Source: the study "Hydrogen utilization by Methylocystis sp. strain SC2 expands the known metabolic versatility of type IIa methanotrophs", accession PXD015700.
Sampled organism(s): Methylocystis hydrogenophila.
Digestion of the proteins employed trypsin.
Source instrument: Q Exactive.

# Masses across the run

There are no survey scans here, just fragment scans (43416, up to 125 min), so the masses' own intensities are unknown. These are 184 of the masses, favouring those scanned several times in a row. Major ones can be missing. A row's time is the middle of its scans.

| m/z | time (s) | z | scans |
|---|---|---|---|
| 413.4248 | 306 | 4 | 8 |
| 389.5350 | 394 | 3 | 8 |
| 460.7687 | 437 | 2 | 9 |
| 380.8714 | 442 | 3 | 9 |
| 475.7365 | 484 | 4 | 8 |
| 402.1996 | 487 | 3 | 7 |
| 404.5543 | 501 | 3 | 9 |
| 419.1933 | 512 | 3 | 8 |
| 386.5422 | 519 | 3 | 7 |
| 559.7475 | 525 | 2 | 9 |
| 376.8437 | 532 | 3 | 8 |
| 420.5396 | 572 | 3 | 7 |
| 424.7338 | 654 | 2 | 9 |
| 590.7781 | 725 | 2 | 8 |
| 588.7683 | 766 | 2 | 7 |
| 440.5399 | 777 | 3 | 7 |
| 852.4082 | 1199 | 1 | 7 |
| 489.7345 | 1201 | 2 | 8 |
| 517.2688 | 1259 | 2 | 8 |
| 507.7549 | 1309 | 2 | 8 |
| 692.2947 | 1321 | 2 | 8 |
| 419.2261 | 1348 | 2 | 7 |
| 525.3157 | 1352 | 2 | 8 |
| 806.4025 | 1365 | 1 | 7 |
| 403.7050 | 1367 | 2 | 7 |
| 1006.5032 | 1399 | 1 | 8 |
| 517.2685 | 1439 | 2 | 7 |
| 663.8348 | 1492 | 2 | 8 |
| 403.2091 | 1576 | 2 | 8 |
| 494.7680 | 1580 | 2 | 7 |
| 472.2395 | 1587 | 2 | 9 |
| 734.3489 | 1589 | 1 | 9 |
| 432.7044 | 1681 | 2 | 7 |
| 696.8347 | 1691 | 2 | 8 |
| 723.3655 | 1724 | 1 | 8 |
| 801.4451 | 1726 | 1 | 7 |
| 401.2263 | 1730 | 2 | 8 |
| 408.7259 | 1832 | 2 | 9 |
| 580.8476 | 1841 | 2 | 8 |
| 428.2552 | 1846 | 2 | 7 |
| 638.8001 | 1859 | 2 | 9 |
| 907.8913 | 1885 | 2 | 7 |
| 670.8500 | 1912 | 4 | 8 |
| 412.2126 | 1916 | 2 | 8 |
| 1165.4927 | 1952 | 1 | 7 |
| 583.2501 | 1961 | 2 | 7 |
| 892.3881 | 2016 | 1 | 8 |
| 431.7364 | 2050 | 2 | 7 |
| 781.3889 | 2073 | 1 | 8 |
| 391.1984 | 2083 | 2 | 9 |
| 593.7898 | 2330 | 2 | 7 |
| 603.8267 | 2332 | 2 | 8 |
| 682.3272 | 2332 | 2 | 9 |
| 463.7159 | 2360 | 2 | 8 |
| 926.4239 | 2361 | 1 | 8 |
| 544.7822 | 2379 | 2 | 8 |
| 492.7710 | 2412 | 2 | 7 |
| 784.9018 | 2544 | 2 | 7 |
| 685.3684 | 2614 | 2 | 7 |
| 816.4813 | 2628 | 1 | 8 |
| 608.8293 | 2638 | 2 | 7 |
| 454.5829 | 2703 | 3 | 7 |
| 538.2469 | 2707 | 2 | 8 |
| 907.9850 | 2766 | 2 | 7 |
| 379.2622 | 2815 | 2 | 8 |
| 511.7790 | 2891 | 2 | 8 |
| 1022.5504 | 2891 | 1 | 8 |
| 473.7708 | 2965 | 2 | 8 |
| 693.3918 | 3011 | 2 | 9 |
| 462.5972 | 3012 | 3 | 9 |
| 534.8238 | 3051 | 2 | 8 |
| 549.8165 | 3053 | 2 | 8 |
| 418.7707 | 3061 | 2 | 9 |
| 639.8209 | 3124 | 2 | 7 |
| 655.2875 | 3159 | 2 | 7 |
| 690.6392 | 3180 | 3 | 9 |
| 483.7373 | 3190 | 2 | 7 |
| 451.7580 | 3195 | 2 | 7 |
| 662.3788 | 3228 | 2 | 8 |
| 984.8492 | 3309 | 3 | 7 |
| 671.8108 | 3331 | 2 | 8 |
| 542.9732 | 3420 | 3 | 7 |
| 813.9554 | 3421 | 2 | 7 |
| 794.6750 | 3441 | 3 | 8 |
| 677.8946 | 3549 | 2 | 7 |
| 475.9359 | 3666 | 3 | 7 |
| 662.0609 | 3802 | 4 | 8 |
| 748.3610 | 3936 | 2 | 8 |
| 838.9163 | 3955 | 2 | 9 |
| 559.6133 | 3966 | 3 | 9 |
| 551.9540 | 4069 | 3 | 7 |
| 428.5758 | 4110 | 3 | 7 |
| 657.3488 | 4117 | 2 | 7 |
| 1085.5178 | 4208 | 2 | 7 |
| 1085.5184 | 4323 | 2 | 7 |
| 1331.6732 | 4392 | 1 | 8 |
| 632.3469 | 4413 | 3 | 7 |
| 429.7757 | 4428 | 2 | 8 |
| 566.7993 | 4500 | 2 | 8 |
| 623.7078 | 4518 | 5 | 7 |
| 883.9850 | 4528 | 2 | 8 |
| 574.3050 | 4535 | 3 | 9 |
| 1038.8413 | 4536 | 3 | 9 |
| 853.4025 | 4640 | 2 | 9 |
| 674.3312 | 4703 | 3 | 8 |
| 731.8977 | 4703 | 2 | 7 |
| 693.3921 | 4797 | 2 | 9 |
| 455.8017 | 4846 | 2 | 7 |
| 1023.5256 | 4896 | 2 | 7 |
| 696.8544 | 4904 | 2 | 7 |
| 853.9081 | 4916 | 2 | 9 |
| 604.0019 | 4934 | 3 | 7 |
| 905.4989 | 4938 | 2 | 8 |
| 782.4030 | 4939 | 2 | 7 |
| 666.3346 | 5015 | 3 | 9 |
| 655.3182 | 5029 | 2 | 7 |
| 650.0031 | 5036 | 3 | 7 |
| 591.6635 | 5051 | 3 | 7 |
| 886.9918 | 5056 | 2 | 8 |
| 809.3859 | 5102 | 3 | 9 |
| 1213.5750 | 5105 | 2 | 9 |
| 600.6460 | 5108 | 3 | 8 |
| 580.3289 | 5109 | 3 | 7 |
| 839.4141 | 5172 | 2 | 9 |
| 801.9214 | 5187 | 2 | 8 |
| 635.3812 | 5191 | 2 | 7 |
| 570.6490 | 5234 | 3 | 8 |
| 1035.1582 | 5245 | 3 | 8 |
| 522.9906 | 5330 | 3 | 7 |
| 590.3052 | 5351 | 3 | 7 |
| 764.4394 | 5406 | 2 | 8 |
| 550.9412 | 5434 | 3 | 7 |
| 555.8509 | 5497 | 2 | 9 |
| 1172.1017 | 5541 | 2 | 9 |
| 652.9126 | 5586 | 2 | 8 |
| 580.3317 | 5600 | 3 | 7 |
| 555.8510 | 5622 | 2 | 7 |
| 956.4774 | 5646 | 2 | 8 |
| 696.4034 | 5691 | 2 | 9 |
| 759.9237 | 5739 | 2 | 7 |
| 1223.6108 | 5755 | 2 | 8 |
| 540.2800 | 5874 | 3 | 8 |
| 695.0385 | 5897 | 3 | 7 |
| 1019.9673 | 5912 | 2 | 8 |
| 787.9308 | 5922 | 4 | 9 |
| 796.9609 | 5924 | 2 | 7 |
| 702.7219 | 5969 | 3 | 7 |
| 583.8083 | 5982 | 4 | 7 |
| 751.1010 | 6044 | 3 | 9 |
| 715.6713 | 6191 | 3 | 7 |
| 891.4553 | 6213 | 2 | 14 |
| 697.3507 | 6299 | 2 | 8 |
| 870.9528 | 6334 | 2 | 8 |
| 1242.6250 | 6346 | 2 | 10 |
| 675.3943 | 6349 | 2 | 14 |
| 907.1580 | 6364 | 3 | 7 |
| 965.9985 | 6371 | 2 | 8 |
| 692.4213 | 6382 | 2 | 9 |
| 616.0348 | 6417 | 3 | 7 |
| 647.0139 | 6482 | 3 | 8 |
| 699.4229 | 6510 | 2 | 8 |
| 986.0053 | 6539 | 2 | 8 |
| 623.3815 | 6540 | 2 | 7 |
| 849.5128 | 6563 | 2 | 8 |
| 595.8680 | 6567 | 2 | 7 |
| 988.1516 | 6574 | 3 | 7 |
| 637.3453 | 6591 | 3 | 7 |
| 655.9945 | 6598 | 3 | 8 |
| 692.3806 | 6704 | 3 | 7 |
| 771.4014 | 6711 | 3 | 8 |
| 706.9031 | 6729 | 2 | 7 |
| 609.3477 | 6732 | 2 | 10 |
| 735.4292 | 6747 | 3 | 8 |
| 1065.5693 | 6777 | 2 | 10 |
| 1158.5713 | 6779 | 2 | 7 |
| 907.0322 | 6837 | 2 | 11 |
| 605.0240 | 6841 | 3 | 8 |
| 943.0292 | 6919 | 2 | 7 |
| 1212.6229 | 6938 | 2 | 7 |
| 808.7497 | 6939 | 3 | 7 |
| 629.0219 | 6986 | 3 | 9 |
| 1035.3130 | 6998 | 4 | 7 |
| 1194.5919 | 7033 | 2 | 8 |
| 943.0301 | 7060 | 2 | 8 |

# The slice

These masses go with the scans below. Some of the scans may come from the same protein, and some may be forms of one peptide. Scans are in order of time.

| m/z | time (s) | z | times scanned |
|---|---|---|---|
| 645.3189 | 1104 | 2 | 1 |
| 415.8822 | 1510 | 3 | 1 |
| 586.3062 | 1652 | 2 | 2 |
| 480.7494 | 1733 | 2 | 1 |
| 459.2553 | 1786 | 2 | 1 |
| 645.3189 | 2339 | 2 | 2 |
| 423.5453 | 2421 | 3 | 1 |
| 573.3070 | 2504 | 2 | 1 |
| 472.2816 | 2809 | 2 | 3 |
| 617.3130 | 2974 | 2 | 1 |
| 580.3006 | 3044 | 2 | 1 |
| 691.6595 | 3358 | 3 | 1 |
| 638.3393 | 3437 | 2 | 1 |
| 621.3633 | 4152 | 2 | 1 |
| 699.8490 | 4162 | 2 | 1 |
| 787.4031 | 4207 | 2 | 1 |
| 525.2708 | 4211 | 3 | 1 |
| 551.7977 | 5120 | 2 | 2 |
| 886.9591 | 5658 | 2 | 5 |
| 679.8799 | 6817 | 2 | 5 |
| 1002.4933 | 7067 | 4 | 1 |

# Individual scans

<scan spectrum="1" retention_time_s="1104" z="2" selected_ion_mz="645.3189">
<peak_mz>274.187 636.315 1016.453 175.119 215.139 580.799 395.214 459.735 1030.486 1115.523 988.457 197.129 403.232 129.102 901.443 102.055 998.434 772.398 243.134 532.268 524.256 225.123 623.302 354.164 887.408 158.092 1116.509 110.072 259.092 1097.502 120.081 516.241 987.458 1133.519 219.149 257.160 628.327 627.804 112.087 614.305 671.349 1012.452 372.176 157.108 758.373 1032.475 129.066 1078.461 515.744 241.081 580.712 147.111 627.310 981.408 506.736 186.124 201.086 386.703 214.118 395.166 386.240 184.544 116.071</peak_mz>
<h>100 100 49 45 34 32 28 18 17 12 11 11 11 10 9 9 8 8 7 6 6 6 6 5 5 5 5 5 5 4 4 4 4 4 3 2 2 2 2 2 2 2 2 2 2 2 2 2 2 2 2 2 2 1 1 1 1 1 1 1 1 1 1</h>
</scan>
Marked peaks:
- 175.119: y1 +R
- 274.187: y2 +V
- 403.232: y3 +E
- 532.268: y4 +E
- 395.214: y6 2+ +TR
- 459.735: y7 2+ +E
- 524.256: y8 2+ +E
- 580.799: y9 2+ +I
- 243.134: b2 +EI
- 372.176: b3 +E
- 758.373: b6 +ETR
- 887.408: b7 +E
- 1016.453: b8 +E
- 1115.523: b9 +V
- 157.108: y1-H2O
- 158.092: y1-NH3
- 257.160: y2-NH3
- 671.349: y5-NH3
- 772.398: y6-NH3
- 386.703: y6-NH3 2+
- 901.443: y7-NH3
- 1030.486: y8-NH3
- 515.744: y8-NH3 2+
- 225.123: b2-H2O
- 354.164: b3-H2O
- 998.434: b8-H2O
- 1097.502: b9-H2O
- 102.055: a1
- 215.139: a2
- 988.457: a8
- 636.315: precursor-H2O 2+
- 241.081: int(EE-H2O)
- 259.092: int(EE)
- 516.241: int(EETR)
- 112.087: R-NH3 immonium
Proposed sequence: EIEETREEVR
P(correct): 60%
Lower-ranked matches: ELEETREEVR 35%

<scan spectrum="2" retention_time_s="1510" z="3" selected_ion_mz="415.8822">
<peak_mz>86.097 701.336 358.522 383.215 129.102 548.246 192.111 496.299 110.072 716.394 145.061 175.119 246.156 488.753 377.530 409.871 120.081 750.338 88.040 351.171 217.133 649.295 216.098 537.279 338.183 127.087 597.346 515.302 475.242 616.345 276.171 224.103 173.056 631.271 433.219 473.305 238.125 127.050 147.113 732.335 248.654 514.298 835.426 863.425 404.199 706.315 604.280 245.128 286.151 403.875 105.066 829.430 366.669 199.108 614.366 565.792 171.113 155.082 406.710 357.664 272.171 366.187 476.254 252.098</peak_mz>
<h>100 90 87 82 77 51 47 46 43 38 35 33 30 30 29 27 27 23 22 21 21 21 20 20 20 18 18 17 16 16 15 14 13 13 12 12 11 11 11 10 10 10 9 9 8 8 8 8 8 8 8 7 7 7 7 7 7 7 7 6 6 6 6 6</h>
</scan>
Marked peaks:
- 175.119: y1 +R
- 246.156: y2 +A
- 383.215: y3 +H
- 192.111: y3 2+
- 496.299: y4 +L
- 248.654: y4 2+
- 597.346: y5 +T
- 286.151: b2 +RE
- 433.219: b3 +F
- 548.246: b4 +D
- 649.295: b5 +T
- 750.338: b6 +T
- 863.425: b7 +L
- 366.187: y3-NH3
- 732.335: b6-H2O
- 366.669: b6-H2O 2+
- 835.426: a7
- 86.097: L/I immonium
- 88.040: D immonium
- 110.072: H immonium
- 120.081: F immonium
Proposed sequence: REFDTTLHAR
P(correct): 99%

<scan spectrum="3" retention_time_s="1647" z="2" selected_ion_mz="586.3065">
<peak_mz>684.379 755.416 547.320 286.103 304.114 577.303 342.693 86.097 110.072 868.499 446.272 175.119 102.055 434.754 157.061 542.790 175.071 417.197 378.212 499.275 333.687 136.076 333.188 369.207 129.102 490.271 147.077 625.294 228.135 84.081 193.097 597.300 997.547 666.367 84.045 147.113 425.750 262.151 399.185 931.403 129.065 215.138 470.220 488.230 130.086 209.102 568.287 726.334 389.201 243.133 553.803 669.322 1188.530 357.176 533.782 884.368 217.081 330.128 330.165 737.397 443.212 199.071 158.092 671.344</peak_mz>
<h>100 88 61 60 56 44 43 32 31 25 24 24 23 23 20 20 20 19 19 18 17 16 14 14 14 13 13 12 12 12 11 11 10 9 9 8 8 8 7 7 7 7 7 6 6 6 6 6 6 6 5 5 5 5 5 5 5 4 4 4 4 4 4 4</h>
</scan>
Marked peaks:
- 175.119: y1 +R
- 262.151: y2 +S
- 333.188: y3 +A
- 446.272: y4 +I
- 547.320: y5 +T
- 684.379: y6 +H
- 342.693: y6 2+
- 755.416: y7 +A
- 378.212: y7 2+
- 868.499: y8 +L
- 434.754: y8 2+
- 997.547: y9 +E
- 499.275: y9 2+
- 542.790: y10 2+ +S
- 175.071: b2 +SS
- 304.114: b3 +E
- 417.197: b4 +L
- 488.230: b5 +A
- 625.294: b6 +H
- 158.092: y1-NH3
- 666.367: y6-H2O
- 333.687: y6-H2O 2+
- 369.207: y7-H2O 2+
- 425.750: y8-H2O 2+
- 490.271: y9-H2O 2+
- 533.782: y10-H2O 2+
- 157.061: b2-H2O
- 286.103: b3-H2O
- 399.185: b4-H2O
- 470.220: b5-H2O
- 147.077: a2
- 389.201: a4
- 597.300: a6
- 577.303: precursor-H2O 2+
- 199.071: int(SE-H2O)
- 209.102: int(AH)
- 215.138: int(TI)
- 217.081: int(SE)
- 243.133: int(EL)
- 330.165: int(SEL)
- 84.045: E-H2O immonium
- 86.097: L/I immonium
- 102.055: E immonium
- 110.072: H immonium
Proposed sequence: SSELAHTIASR
P(correct): 99%

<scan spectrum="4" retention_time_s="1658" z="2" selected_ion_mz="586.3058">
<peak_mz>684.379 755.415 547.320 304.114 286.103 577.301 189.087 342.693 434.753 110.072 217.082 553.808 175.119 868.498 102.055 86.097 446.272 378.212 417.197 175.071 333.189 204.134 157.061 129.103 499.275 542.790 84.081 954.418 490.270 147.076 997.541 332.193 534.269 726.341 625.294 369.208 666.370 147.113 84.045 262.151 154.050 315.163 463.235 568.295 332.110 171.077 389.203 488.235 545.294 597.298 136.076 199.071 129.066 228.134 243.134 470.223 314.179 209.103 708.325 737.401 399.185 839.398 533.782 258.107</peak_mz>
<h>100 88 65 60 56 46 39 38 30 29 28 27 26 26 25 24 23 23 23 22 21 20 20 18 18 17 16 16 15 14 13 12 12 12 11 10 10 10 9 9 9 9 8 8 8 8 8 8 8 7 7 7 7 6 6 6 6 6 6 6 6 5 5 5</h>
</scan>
Same precursor as scan 3 and at about the same time. Recurring here: that scan's y6 2+, y7, y7 2+, y8, y8 2+, y9, y9 2+ and y10 2+.
Marked peaks:
- 175.119: y1 +R
- 262.151: y2 +S
- 333.189: y3 +A
- 446.272: y4 +I
- 547.320: y5 +T
- 684.379: y6 +H
- 342.693: y6 2+
- 755.415: y7 +A
- 378.212: y7 2+
- 868.498: y8 +L
- 434.753: y8 2+
- 997.541: y9 +E
- 499.275: y9 2+
- 542.790: y10 2+ +S
- 175.071: b2 +SS
- 304.114: b3 +E
- 417.197: b4 +L
- 488.235: b5 +A
- 625.294: b6 +H
- 726.341: b7 +T
- 666.370: y6-H2O
- 737.401: y7-H2O
- 369.208: y7-H2O 2+
- 490.270: y9-H2O 2+
- 533.782: y10-H2O 2+
- 157.061: b2-H2O
- 286.103: b3-H2O
- 399.185: b4-H2O
- 470.223: b5-H2O
- 708.325: b7-H2O
- 147.076: a2
- 389.203: a4
- 597.298: a6
- 577.301: precursor-H2O 2+
- 189.087: int(SE-CO)
- 199.071: int(SE-H2O)
- 209.103: int(AH)
- 217.082: int(SE)
- 243.134: int(EL)
- 84.045: E-H2O immonium
- 86.097: L/I immonium
- 102.055: E immonium
- 110.072: H immonium
Proposed sequence: SSELAHTIASR
P(correct): 99%

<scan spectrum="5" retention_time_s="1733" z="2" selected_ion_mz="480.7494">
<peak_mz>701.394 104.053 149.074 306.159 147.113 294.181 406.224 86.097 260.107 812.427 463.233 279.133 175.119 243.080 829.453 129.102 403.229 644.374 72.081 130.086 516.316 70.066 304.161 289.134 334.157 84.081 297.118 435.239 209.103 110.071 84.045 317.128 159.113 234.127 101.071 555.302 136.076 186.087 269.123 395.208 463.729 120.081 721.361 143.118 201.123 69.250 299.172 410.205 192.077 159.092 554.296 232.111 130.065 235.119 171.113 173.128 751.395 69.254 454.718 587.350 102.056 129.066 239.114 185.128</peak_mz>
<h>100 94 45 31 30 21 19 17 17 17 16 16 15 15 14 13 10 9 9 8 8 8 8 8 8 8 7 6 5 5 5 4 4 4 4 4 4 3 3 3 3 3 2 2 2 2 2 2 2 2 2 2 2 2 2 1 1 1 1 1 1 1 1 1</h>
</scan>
Marked peaks:
- 175.119: y1 +R
- 304.161: y2 +E
- 403.229: y3 +V
- 516.316: y4 +L
- 587.350: y5 +A
- 294.181: y5 2+
- 644.374: y6 +G
- 701.394: y7 +G
- 829.453: y8 +Q
- 260.107: b2 +MQ
- 317.128: b3 +G
- 812.427: y8-NH3
- 406.224: y8-H2O 2+
- 243.080: b2-NH3
- 232.111: a2
- 289.134: a3
- 129.066: int(GA)
- 185.128: int(AL)
- 186.087: int(QG)
- 299.172: int(GGAL)
- 72.081: V immonium
- 84.045: E-H2O immonium
- 86.097: L/I immonium
- 101.071: Q immonium
- 102.056: E immonium
- 104.053: M immonium
Proposed sequence: MQGGALVER
P(correct): 99%

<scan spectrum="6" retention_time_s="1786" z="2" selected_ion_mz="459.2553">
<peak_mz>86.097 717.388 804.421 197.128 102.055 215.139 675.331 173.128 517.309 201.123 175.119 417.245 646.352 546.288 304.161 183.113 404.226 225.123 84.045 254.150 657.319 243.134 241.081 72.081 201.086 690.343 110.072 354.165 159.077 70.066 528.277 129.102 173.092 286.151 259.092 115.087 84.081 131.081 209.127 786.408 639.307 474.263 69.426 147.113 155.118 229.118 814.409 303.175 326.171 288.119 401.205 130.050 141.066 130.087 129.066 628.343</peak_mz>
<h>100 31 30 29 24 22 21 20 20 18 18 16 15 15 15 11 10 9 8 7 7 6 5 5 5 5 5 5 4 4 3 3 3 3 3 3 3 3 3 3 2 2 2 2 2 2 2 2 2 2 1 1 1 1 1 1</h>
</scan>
Marked peaks:
- 175.119: y1 +R
- 303.175: y2 +Q
- 404.226: y3 +T
- 517.309: y4 +L
- 646.352: y5 +E
- 717.388: y6 +A
- 804.421: y7 +S
- 201.123: b2 +LS
- 401.205: b4 +AE
- 286.151: y2-NH3
- 628.343: y5-H2O
- 786.408: y7-H2O
- 183.113: b2-H2O
- 254.150: b3-H2O
- 173.128: a2
- 131.081: int(SA-CO)
- 141.066: int(SA-H2O)
- 159.077: int(SA)
- 173.092: int(AE-CO)
- 197.128: int(LT-H2O)
- 201.086: int(AE)
- 215.139: int(LT)
- 225.123: int(EL-H2O)
- 243.134: int(EL)
- 288.119: int(SAE)
- 84.045: E-H2O immonium
- 86.097: L/I immonium
- 102.055: E immonium
Proposed sequence: LSAELTQR
P(correct): 99%

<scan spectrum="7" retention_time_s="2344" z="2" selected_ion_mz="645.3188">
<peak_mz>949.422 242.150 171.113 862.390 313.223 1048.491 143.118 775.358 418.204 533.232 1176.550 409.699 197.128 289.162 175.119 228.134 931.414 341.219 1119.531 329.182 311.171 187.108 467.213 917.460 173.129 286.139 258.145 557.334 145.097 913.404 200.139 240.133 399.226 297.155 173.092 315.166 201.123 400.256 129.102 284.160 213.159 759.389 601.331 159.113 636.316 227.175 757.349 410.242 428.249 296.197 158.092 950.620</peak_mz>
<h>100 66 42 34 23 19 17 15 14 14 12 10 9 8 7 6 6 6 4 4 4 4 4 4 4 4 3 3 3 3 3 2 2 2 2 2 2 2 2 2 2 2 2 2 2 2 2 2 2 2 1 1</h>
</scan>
Marked peaks:
- 175.119: y1 +R
- 289.162: y3 +GG
- 418.204: y4 +E
- 533.232: y5 +D
- 775.358: y7 +EI
- 862.390: y8 +S
- 949.422: y9 +S
- 1048.491: y10 +V
- 1119.531: y11 +A
- 1176.550: y12 +G
- 171.113: b2 +LG
- 242.150: b3 +A
- 341.219: b4 +V
- 428.249: b5 +S
- 158.092: y1-NH3
- 757.349: y7-H2O
- 931.414: y9-H2O
- 410.242: b5-H2O
- 143.118: a2
- 313.223: a4
- 400.256: a5
- 636.316: precursor-H2O 2+
- 159.113: int(VS-CO)
- 187.108: int(VS)
- 228.134: int(GAV)
- 240.133: int(AVS-H2O)
- 258.145: int(AVS)
- 315.166: int(GAVS)
Proposed sequence: LGAVSSEIDEGGR
P(correct): 99%

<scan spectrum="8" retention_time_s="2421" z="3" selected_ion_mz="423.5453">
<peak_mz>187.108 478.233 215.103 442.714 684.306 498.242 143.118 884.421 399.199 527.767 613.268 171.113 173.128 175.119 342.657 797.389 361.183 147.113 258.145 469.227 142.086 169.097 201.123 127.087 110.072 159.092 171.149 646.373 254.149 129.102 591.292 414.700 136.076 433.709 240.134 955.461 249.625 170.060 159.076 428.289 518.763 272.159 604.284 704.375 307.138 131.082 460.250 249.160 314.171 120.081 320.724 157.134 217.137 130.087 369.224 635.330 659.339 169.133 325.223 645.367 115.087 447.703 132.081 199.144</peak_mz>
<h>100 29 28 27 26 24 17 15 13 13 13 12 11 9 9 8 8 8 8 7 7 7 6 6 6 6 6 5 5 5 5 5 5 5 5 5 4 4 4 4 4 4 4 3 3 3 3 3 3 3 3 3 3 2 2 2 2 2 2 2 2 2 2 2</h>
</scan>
Marked peaks:
- 175.119: y1 +R
- 361.183: y3 +GE
- 498.242: y4 +H
- 249.625: y4 2+
- 613.268: y5 +D
- 307.138: y5 2+
- 684.306: y6 +A
- 342.657: y6 2+
- 797.389: y7 +L
- 399.199: y7 2+
- 884.421: y8 +S
- 442.714: y8 2+
- 955.461: y9 +A
- 478.233: y9 2+
- 527.767: y10 2+ +V
- 215.103: b2 +DV
- 314.171: b3 +V
- 433.709: y8-H2O 2+
- 469.227: y9-H2O 2+
- 518.763: y10-H2O 2+
- 187.108: a2
- 131.082: int(AS-CO)
- 143.118: int(VA-CO)
- 159.076: int(AS)
- 171.113: int(VA)
- 171.149: int(VV-CO)
- 173.128: int(SL-CO)
- 199.144: int(VV)
- 201.123: int(SL)
- 240.134: int(VAS-H2O)
- 254.149: int(ASL-H2O)
- 258.145: int(VAS)
- 272.159: int(ASL)
- 110.072: H immonium
Proposed sequence: DVVASLADHGER
P(correct): 99%

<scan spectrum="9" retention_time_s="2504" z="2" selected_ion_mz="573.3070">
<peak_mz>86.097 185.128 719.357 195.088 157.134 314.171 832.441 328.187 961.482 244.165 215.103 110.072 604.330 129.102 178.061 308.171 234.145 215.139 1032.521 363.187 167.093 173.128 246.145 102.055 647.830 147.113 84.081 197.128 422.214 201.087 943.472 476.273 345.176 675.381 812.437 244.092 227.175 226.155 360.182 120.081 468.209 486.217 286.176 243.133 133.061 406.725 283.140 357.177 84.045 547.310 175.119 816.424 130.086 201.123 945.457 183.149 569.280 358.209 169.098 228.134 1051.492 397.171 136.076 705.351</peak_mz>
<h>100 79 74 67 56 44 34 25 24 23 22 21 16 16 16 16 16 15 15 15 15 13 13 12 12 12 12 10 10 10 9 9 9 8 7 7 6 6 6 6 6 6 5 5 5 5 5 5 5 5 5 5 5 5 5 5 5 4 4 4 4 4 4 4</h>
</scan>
Marked peaks:
- 147.113: y1 +K
- 234.145: y2 +S
- 363.187: y3 +E
- 476.273: y4 +I
- 547.310: y5 +A
- 604.330: y6 +G
- 719.357: y7 +D
- 360.182: y7 2+
- 832.441: y8 +I
- 961.482: y9 +E
- 1032.521: y10 +A
- 185.128: b2 +LA
- 314.171: b3 +E
- 129.102: y1-H2O
- 130.086: y1-NH3
- 345.176: y3-H2O
- 943.472: y9-H2O
- 157.134: a2
- 286.176: a3
- 201.087: int(AE)
- 215.139: int(EI-CO)
- 243.133: int(EI)
- 244.092: int(DGA)
- 357.177: int(IDGA)
- 84.045: E-H2O immonium
- 84.081: K-NH3 immonium
- 86.097: L/I immonium
- 102.055: E immonium
Proposed sequence: LAEIDGAIESK
P(correct): 99%

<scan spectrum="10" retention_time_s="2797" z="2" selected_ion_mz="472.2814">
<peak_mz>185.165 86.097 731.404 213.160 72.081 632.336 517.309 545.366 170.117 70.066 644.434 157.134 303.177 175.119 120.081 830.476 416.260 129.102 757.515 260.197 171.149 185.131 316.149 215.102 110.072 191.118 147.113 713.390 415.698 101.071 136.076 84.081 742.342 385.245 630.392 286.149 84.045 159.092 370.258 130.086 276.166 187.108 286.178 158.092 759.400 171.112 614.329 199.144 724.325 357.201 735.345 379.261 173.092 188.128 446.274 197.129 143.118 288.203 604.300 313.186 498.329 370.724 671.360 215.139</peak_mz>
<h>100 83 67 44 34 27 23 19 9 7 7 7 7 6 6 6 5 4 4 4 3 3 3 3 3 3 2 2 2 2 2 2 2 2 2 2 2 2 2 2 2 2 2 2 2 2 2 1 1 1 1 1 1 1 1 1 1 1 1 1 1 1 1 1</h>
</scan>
Marked peaks:
- 175.119: y1 +R
- 303.177: y3 +GA
- 416.260: y4 +I
- 517.309: y5 +T
- 632.336: y6 +D
- 731.404: y7 +V
- 830.476: y8 +V
- 213.160: b2 +LV
- 158.092: y1-NH3
- 286.149: y3-NH3
- 614.329: y6-H2O
- 713.390: y7-H2O
- 357.201: y7-H2O 2+
- 185.165: a2
- 143.118: int(IG-CO)
- 171.112: int(IG)
- 171.149: int(VV-CO)
- 187.108: int(VD-CO)
- 197.129: int(TI-H2O)
- 199.144: int(VV)
- 215.102: int(VD)
- 215.139: int(TI)
- 316.149: int(VDT)
- 72.081: V immonium
- 86.097: L/I immonium
Proposed sequence: LVVDTIGAR
P(correct): 99%

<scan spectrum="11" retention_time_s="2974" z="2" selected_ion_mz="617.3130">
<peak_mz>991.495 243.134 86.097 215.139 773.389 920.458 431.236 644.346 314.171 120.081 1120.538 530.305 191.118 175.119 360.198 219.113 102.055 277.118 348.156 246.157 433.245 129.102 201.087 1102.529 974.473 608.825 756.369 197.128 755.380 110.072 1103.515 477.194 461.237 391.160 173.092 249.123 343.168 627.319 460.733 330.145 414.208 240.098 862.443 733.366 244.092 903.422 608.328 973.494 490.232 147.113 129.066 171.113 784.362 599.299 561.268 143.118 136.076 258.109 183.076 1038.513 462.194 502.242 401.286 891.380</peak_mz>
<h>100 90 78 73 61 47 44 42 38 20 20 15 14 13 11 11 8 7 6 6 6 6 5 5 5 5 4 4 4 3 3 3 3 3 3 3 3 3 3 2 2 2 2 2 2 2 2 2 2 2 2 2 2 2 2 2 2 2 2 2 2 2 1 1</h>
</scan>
Marked peaks:
- 175.119: y1 +R
- 246.157: y2 +A
- 360.198: y3 +N
- 431.236: y4 +A
- 530.305: y5 +V
- 644.346: y6 +N
- 773.389: y7 +E
- 920.458: y8 +F
- 460.733: y8 2+
- 991.495: y9 +A
- 1120.538: y10 +E
- 243.134: b2 +IE
- 314.171: b3 +A
- 461.237: b4 +F
- 414.208: y4-NH3
- 627.319: y6-NH3
- 755.380: y7-H2O
- 756.369: y7-NH3
- 974.473: y9-NH3
- 1102.529: y10-H2O
- 1103.515: y10-NH3
- 215.139: a2
- 433.245: a4
- 143.118: int(VA-CO)
- 171.113: int(VA)
- 173.092: int(EA-CO)
- 183.076: int(EA-H2O)
- 191.118: int(AF-CO)
- 201.087: int(EA)
- 219.113: int(AF)
- 244.092: int(EN)
- 249.123: int(FE-CO)
- 277.118: int(FE)
- 330.145: int(EAF-H2O)
- 348.156: int(EAF)
- 391.160: int(FEN)
- 477.194: int(EAFE)
- 490.232: int(FENV)
- 86.097: L/I immonium
- 102.055: E immonium
- 120.081: F immonium
Proposed sequence: IEAFENVANAR
P(correct): 99%

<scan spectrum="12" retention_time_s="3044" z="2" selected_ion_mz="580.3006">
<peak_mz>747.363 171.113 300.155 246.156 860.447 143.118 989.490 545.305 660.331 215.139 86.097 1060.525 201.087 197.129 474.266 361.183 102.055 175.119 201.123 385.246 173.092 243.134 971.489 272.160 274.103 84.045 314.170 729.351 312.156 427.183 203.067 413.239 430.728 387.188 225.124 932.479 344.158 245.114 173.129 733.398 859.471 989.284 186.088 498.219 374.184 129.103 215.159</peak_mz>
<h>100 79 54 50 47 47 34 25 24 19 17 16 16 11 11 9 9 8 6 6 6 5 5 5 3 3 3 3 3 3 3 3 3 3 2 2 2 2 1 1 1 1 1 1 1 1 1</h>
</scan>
Marked peaks:
- 175.119: y1 +R
- 660.331: y6
- 747.363: y7 +S
- 374.184: y7 2+
- 860.447: y8 +I
- 430.728: y8 2+
- 989.490: y9 +E
- 1060.525: y10 +A
- 171.113: b2 +VA
- 300.155: b3 +E
- 413.239: b4 +I
- 729.351: y7-H2O
- 143.118: a2
- 272.160: a3
- 385.246: a4
- 173.092: int(AE-CO)
- 173.129: int(IS-CO)
- 201.087: int(AE)
- 201.123: int(IS)
- 215.139: int(EI-CO)
- 225.124: int(EI-H2O)
- 243.134: int(EI)
- 314.170: int(AEI)
- 387.188: int(EISG)
- 84.045: E-H2O immonium
- 86.097: L/I immonium
- 102.055: E immonium
Proposed sequence: VAEISGALDER
P(correct): 99%

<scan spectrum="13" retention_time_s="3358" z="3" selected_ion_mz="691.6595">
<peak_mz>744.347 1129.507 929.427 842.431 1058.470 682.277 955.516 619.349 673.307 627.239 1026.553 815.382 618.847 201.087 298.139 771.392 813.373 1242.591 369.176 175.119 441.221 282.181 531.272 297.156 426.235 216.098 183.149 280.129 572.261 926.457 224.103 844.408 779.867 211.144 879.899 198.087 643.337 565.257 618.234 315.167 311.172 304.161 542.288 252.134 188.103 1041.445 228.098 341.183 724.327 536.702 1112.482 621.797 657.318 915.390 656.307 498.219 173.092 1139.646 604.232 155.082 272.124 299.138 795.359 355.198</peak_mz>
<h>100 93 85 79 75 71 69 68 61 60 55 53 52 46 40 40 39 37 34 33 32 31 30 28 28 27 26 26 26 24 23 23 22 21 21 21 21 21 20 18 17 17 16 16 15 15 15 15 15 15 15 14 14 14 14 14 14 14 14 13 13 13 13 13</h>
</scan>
Marked peaks: none
Proposed sequence: no reliable match

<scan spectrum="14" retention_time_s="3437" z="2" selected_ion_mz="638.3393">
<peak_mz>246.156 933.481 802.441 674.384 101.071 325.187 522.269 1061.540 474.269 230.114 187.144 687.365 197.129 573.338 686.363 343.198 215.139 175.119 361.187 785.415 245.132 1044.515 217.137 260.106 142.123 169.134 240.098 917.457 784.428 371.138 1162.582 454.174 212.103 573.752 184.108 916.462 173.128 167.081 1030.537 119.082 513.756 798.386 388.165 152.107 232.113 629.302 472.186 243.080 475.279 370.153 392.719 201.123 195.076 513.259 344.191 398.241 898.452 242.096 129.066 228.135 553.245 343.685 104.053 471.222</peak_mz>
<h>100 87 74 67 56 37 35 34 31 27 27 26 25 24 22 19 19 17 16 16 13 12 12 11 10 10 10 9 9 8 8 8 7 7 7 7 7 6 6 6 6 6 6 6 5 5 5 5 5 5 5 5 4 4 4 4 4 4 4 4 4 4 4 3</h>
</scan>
Marked peaks:
- 175.119: y1 +R
- 246.156: y2 +A
- 361.187: y3 +D
- 474.269: y4 +L
- 573.338: y5 +V
- 674.384: y6 +T
- 802.441: y7 +Q
- 933.481: y8 +M
- 1061.540: y9 +Q
- 1162.582: y10 +T
- 215.139: b2 +LT
- 343.198: b3 +Q
- 784.428: y7-H2O
- 785.415: y7-NH3
- 392.719: y7-H2O 2+
- 916.462: y8-NH3
- 1044.515: y9-NH3
- 522.269: y9-H2O 2+
- 197.129: b2-H2O
- 325.187: b3-H2O
- 187.144: a2
- 173.128: int(TV-CO)
- 201.123: int(TV)
- 212.103: int(TQ-H2O)
- 230.114: int(TQ)
- 232.113: int(QM-CO)
- 260.106: int(QM)
- 388.165: int(QMQ)
- 101.071: Q immonium
- 104.053: M immonium
Proposed sequence: LTQMQTVLDAR
P(correct): 99%

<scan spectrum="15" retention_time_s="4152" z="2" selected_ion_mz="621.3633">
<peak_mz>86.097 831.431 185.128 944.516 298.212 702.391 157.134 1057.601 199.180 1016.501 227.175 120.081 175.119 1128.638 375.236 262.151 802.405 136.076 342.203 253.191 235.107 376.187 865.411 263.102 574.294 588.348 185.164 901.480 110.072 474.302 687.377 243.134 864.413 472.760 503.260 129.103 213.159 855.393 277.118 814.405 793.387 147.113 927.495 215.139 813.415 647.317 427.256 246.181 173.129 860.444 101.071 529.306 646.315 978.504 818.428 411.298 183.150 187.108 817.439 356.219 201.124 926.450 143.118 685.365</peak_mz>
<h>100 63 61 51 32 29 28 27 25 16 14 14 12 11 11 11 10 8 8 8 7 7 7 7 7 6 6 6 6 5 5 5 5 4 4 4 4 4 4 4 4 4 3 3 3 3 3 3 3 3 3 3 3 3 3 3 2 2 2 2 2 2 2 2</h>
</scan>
Marked peaks:
- 175.119: y1 +R
- 262.151: y2 +S
- 375.236: y3 +I
- 474.302: y4 +V
- 588.348: y5 +N
- 702.391: y6 +N
- 831.431: y7 +E
- 944.516: y8 +L
- 472.760: y8 2+
- 1057.601: y9 +L
- 529.306: y9 2+
- 1128.638: y10 +A
- 185.128: b2 +IA
- 298.212: b3 +L
- 411.298: b4 +L
- 685.365: y6-NH3
- 813.415: y7-H2O
- 814.405: y7-NH3
- 927.495: y8-NH3
- 157.134: a2
- 173.129: int(IS-CO)
- 185.164: int(VI-CO)
- 199.180: int(LL-CO)
- 201.124: int(IS)
- 213.159: int(VI)
- 215.139: int(LE-CO)
- 227.175: int(LL)
- 243.134: int(LE)
- 356.219: int(LLE)
- 427.256: int(ALLE)
- 86.097: L/I immonium
Proposed sequence: IALLENNVISR
P(correct): 99%

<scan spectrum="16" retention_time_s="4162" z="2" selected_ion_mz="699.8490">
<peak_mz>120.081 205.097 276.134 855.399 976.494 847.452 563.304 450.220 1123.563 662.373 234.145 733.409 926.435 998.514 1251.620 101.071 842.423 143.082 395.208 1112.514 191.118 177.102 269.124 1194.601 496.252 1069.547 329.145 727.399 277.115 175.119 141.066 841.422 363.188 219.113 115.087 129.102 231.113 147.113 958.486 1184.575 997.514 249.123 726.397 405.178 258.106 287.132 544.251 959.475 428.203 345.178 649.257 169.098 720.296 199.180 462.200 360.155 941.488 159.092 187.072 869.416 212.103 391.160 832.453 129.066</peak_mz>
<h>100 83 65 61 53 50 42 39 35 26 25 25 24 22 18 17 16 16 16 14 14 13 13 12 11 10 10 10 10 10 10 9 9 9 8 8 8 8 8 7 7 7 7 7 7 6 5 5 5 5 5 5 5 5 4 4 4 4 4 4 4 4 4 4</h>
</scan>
Marked peaks:
- 147.113: y1 +K
- 234.145: y2 +S
- 363.188: y3 +E
- 450.220: y4 +S
- 563.304: y5 +L
- 662.373: y6 +V
- 733.409: y7 +A
- 847.452: y8 +N
- 976.494: y9 +E
- 1123.563: y10 +F
- 1194.601: y11 +A
- 1251.620: y12 +G
- 205.097: b2 +FG
- 276.134: b3 +A
- 129.102: y1-H2O
- 345.178: y3-H2O
- 958.486: y9-H2O
- 959.475: y9-NH3
- 649.257: b6-NH3
- 720.296: b7-NH3
- 177.102: a2
- 101.071: int(GA-CO)
- 129.066: int(GA)
- 191.118: int(AF-CO)
- 219.113: int(AF)
- 391.160: int(FEN)
- 405.178: int(GAFE)
- 462.200: int(AFEN)
- 120.081: F immonium
Proposed sequence: FGAFENAVLSESK
P(correct): 99%

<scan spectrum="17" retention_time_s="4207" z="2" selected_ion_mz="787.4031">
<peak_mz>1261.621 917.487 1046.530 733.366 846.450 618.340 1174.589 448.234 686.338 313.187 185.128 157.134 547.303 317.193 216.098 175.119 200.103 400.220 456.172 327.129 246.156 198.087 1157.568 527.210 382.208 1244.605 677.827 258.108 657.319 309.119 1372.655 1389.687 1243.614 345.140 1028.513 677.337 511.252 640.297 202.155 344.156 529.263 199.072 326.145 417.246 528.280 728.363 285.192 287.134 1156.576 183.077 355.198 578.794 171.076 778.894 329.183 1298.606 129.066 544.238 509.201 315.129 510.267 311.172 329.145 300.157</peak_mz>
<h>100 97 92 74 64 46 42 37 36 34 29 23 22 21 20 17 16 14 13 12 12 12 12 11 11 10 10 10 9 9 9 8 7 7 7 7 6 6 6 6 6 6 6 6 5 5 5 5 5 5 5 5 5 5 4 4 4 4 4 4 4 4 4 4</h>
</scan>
Marked peaks:
- 175.119: y1 +R
- 246.156: y2 +A
- 317.193: y3 +A
- 448.234: y4 +M
- 547.303: y5 +V
- 618.340: y6 +A
- 733.366: y7 +D
- 846.450: y8 +L
- 917.487: y9 +A
- 1046.530: y10 +E
- 1174.589: y11 +Q
- 1261.621: y12 +S
- 1389.687: y13 +Q
- 185.128: b2 +LA
- 313.187: b3 +Q
- 400.220: b4 +S
- 528.280: b5 +Q
- 657.319: b6 +E
- 728.363: b7 +A
- 1028.513: y10-H2O
- 1156.576: y11-H2O
- 1157.568: y11-NH3
- 578.794: y11-H2O 2+
- 1243.614: y12-H2O
- 1244.605: y12-NH3
- 1372.655: y13-NH3
- 686.338: y13-H2O 2+
- 382.208: b4-H2O
- 510.267: b5-H2O
- 511.252: b5-NH3
- 640.297: b6-NH3
- 157.134: a2
- 285.192: a3
- 778.894: precursor-NH3 2+
- 198.087: int(QS-H2O)
- 200.103: int(AQ)
- 216.098: int(QS)
- 258.108: int(QE)
- 287.134: int(AQS)
- 300.157: int(ALD)
- 326.145: int(QSQ-H2O)
- 327.129: int(SQE-H2O)
- 329.145: int(QEA)
- 344.156: int(QSQ)
- 345.140: int(SQE)
Proposed sequence: LAQSQEALDAVMAAR
P(correct): 99%

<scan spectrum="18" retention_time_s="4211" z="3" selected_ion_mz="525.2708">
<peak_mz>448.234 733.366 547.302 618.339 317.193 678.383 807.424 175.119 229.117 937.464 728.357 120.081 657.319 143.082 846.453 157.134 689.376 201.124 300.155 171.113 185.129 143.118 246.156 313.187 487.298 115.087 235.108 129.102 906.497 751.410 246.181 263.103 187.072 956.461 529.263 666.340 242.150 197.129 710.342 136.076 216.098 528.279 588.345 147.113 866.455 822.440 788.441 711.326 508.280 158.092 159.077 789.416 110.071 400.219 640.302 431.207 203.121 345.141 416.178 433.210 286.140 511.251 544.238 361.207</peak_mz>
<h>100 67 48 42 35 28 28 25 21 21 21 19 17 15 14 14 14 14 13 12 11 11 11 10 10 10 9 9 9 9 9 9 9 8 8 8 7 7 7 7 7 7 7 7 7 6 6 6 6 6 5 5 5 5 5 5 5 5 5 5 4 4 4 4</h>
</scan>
Same neutral mass as scan 17, at another charge and at about the same time. Shared peaks include scan 17's y1, y2, y3, y4, y5, y6, y7 and y8.
Marked peaks:
- 175.119: y1 +R
- 246.156: y2 +A
- 317.193: y3 +A
- 448.234: y4 +M
- 547.302: y5 +V
- 618.339: y6 +A
- 733.366: y7 +D
- 846.453: y8 +L
- 185.129: b2 +LA
- 313.187: b3 +Q
- 400.219: b4 +S
- 528.279: b5 +Q
- 657.319: b6 +E
- 728.357: b7 +A
- 956.461: b9 +LD
- 158.092: y1-NH3
- 431.207: y4-NH3
- 511.251: b5-NH3
- 710.342: b7-H2O
- 711.326: b7-NH3
- 157.134: a2
- 143.118: int(AV-CO)
- 159.077: int(DA-CO)
- 171.113: int(AV)
- 187.072: int(DA)
- 201.124: int(LD-CO)
- 216.098: int(QS)
- 229.117: int(LD)
- 286.140: int(DAV)
- 300.155: int(ALD)
- 345.141: int(SQE)
- 416.178: int(SQEA)
Proposed sequence: LAQSQEALDAVMAAR
P(correct): 99%
Likely also present: AAVEGLFDVK [z=2] - b2 143.082, y1 147.113, b3 242.150, y2 246.181, y3 361.207, y4 508.280, y6 678.383, y7 807.424, y8 906.497

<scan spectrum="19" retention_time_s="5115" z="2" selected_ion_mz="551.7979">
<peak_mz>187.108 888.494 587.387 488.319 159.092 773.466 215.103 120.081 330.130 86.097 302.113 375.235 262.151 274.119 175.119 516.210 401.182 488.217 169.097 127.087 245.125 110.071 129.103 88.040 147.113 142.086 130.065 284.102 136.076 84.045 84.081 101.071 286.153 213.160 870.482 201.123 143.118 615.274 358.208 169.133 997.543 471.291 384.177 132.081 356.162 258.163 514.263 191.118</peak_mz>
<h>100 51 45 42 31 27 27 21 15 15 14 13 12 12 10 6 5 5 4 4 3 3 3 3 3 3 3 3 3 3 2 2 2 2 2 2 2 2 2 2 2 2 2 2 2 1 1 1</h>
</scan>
Marked peaks:
- 175.119: y1 +R
- 262.151: y2 +S
- 375.235: y3 +L
- 488.319: y4 +L
- 587.387: y5 +V
- 773.466: y6 +W
- 888.494: y7 +D
- 215.103: b2 +DV
- 330.130: b3 +D
- 516.210: b4 +W
- 615.274: b5 +V
- 245.125: y2-NH3
- 358.208: y3-NH3
- 471.291: y4-NH3
- 870.482: y7-H2O
- 88.040: a1
- 187.108: a2
- 488.217: a4
- 201.123: int(LS)
- 213.160: int(VL)
- 274.119: int(DW-CO)
- 286.153: int(WV)
- 302.113: int(DW)
- 401.182: int(VDW)
- 514.263: int(DWVL)
- 86.097: L/I immonium
- 159.092: W immonium
Proposed sequence: DVDWVLLSR
P(correct): 99%

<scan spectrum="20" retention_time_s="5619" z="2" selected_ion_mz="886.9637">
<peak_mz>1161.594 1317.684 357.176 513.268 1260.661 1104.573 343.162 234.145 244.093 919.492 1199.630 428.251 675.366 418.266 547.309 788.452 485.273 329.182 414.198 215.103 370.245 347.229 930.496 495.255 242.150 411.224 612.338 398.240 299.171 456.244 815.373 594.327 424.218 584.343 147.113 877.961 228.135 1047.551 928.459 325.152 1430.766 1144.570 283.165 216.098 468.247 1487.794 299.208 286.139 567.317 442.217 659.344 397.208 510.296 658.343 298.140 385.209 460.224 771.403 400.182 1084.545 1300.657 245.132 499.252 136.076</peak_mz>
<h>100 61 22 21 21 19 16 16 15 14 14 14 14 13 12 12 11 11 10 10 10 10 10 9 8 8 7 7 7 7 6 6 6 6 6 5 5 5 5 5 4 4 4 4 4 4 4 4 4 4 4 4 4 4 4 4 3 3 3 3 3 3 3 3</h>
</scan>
Marked peaks:
- 147.113: y1 +K
- 234.145: y2 +S
- 347.229: y3 +L
- 418.266: y4 +A
- 547.309: y5 +E
- 675.366: y6 +Q
- 788.452: y7 +L
- 919.492: y8 +M
- 1047.551: y9 +Q
- 1104.573: y10 +G
- 1161.594: y11 +G
- 1260.661: y12 +V
- 1317.684: y13 +G
- 659.344: y13 2+
- 1430.766: y14 +L
- 1487.794: y15 +G
- 215.103: b2 +VD
- 286.139: b3 +A
- 343.162: b4 +G
- 456.244: b5 +L
- 513.268: b6 +G
- 612.338: b7 +V
- 658.343: y6-NH3
- 1144.570: y11-NH3
- 1300.657: y13-NH3
- 771.403: y16-NH3 2+
- 325.152: b4-H2O
- 495.255: b6-H2O
- 594.327: b7-H2O
- 428.251: a5
- 485.273: a6
- 584.343: a7
- 877.961: precursor-H2O 2+
- 228.135: int(GLG)
- 242.150: int(LQ)
- 244.093: int(DAG)
- 245.132: int(ML)
- 299.171: int(AGLG)
- 357.176: int(DAGL)
Proposed sequence: VDAGLGVGGQMLQEALSK
P(correct): 99%

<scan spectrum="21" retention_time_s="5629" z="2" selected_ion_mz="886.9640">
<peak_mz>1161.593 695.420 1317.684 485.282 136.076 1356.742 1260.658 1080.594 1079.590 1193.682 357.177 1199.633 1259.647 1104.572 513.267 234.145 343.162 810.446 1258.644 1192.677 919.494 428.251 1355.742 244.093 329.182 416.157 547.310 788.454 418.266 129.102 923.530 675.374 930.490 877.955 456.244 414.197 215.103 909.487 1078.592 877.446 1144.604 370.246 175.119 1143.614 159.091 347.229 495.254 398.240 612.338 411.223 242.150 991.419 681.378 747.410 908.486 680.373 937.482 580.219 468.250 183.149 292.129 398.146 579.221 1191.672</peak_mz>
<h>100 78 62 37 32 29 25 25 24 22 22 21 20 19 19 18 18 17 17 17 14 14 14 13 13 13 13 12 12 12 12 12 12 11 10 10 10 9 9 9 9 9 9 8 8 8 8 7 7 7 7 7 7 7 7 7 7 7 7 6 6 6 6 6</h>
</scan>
The same precursor as scan 20 and at about the same time. Recurring here: that scan's y5, y6, y7, y8, y10, y11, y12 and y13.
Marked peaks:
- 234.145: y2 +SK
- 347.229: y3 +L
- 418.266: y4 +A
- 547.310: y5 +E
- 675.374: y6 +Q
- 788.454: y7 +L
- 919.494: y8 +M
- 1104.572: y10 +GQ
- 1161.593: y11 +G
- 1260.658: y12 +V
- 1317.684: y13 +G
- 215.103: b2 +VD
- 343.162: b4 +AG
- 456.244: b5 +L
- 513.267: b6 +G
- 612.338: b7 +V
- 129.102: y1-H2O
- 495.254: b6-H2O
- 428.251: a5
- 877.955: precursor-H2O 2+
- 242.150: int(AGL)
- 244.093: int(DAG)
- 357.177: int(DAGL)
Proposed sequence: VDAGLGVGGQMLQEALSK
P(correct): 99%

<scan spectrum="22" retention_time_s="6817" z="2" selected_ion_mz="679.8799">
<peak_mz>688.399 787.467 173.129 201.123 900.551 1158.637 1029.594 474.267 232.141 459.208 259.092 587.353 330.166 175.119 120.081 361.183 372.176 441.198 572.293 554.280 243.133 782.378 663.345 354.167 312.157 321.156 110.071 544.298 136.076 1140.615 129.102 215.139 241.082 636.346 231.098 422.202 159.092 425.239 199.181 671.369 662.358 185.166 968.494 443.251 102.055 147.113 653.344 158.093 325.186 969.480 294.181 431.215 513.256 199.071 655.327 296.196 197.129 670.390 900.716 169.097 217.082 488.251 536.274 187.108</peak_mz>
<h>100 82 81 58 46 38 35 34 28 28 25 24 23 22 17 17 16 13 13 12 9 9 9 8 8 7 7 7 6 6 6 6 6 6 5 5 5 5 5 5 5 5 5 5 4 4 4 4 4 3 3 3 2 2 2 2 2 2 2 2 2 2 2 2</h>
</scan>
Marked peaks: none
Proposed sequence: none found

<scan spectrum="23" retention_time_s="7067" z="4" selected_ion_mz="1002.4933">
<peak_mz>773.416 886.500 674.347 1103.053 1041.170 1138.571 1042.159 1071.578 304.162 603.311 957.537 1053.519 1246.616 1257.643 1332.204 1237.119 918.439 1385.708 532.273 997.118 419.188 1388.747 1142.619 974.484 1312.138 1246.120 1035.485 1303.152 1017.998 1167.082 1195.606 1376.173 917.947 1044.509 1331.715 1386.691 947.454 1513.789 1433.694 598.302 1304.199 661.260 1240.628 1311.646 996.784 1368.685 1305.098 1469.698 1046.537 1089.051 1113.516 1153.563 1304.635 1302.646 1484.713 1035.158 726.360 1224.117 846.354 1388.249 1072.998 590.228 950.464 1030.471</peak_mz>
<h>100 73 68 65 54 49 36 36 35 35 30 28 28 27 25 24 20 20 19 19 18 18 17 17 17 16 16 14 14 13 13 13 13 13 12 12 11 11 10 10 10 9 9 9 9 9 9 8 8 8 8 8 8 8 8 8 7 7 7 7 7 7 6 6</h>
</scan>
Marked peaks:
- 304.162: y2 +ER
- 419.188: y3 +D
- 532.273: y4 +L
- 603.311: y5 +A
- 674.347: y6 +A
- 773.416: y7 +V
- 886.500: y8 +I
- 957.537: y9 +A
- 1071.578: y10 +N
- 1142.619: y11 +A
- 1257.643: y12 +D
- 1385.708: y13 +Q
- 598.302: b5
- 726.360: b7 +GA
- 1153.563: b11
- 1469.698: b14 +STQ
- 917.947: b17 2+ +VEH
- 974.484: b18 2+ +I
- 1017.998: b19 2+ +S
- 1053.519: b20 2+ +A
- 1103.053: b21 2+ +V
- 1138.571: b22 2+ +A
- 1167.082: b23 2+ +G
- 1195.606: b24 2+ +G
- 1246.120: b25 2+ +T
- 1311.646: b26 2+ +M
- 1041.170: b31 3+
- 1240.628: y12-NH3
- 1368.685: y13-NH3
- 1044.509: b20-H2O 2+
- 1237.119: b25-H2O 2+
- 1302.646: b26-H2O 2+
- 1246.616: b25 2+ isotope
- 1303.152: b26-H2O 2+ isotope
- 1312.138: b26 2+ isotope
Proposed sequence: LAEFHGALNEASTQVEHISAVAGGTMQDANAIVAALDER
P(correct): 99%

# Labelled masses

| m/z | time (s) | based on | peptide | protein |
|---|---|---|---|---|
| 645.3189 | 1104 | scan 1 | EIEETREEVR (I or L uncertain) | Apolipoprotein acyltransferase (A0ABX6EM46) |
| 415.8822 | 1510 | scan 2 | REFDTTLHAR | Apolipoprotein acyltransferase (A0ABX6EM46) |
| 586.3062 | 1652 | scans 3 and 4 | SSELAHTIASR | Apolipoprotein acyltransferase (A0ABX6EM46) |
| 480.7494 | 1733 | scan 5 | MQGGALVER | Apolipoprotein acyltransferase (A0ABX6EM46) |
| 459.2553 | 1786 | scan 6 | LSAELTQR | Apolipoprotein acyltransferase (A0ABX6EM46) |
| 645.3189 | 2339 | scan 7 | LGAVSSEIDEGGR | Apolipoprotein acyltransferase (A0ABX6EM46) |
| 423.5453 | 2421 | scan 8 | DVVASLADHGER | Apolipoprotein acyltransferase (A0ABX6EM46) |
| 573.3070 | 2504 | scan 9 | LAEIDGAIESK | Apolipoprotein acyltransferase (A0ABX6EM46) |
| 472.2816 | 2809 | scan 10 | LVVDTIGAR | Apolipoprotein acyltransferase (A0ABX6EM46) |
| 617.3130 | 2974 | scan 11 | IEAFENVANAR | Apolipoprotein acyltransferase (A0ABX6EM46) |
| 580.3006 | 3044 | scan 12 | VAEISGALDER | Apolipoprotein acyltransferase (A0ABX6EM46) |
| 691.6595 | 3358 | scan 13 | not assigned | - |
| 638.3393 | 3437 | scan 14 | LTQMQTVLDAR | Apolipoprotein acyltransferase (A0ABX6EM46) |
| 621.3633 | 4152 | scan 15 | IALLENNVISR | Apolipoprotein acyltransferase (A0ABX6EM46) |
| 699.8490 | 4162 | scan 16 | FGAFENAVLSESK | Apolipoprotein acyltransferase (A0ABX6EM46) |
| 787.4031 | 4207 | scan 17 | LAQSQEALDAVMAAR | Apolipoprotein acyltransferase (A0ABX6EM46) |
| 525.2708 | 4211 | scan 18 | LAQSQEALDAVMAAR | Apolipoprotein acyltransferase (A0ABX6EM46) |
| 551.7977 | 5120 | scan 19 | DVDWVLLSR | Apolipoprotein acyltransferase (A0ABX6EM46) |
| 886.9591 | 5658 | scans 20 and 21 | VDAGLGVGGQMLQEALSK | Apolipoprotein acyltransferase (A0ABX6EM46) |
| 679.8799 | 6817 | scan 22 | not assigned | - |
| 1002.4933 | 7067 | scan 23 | LAEFHGALNEASTQVEHISAVAGGTMQDANAIVAALDER | Apolipoprotein acyltransferase (A0ABX6EM46) |

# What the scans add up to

- Scans 1, 2, 3, 4, 5, 6, 7, 8, 9, 10, 11, 12, 14, 15, 16, 17, 18, 19, 20, 21 and 23: 18 peptides of Apolipoprotein acyltransferase (F7D13_14795, A0ABX6EM46, Methylocystis rosea). These scans cover residues 1107-1131, 1165-1172, 1226-1234, 1261-1271, 1294-1304, 1319-1336, 1362-1381, 1404-1436, 1449-1458, 1470-1491, 1601-1639, 1650-1664 and 1783-1792 of its 2017 residues.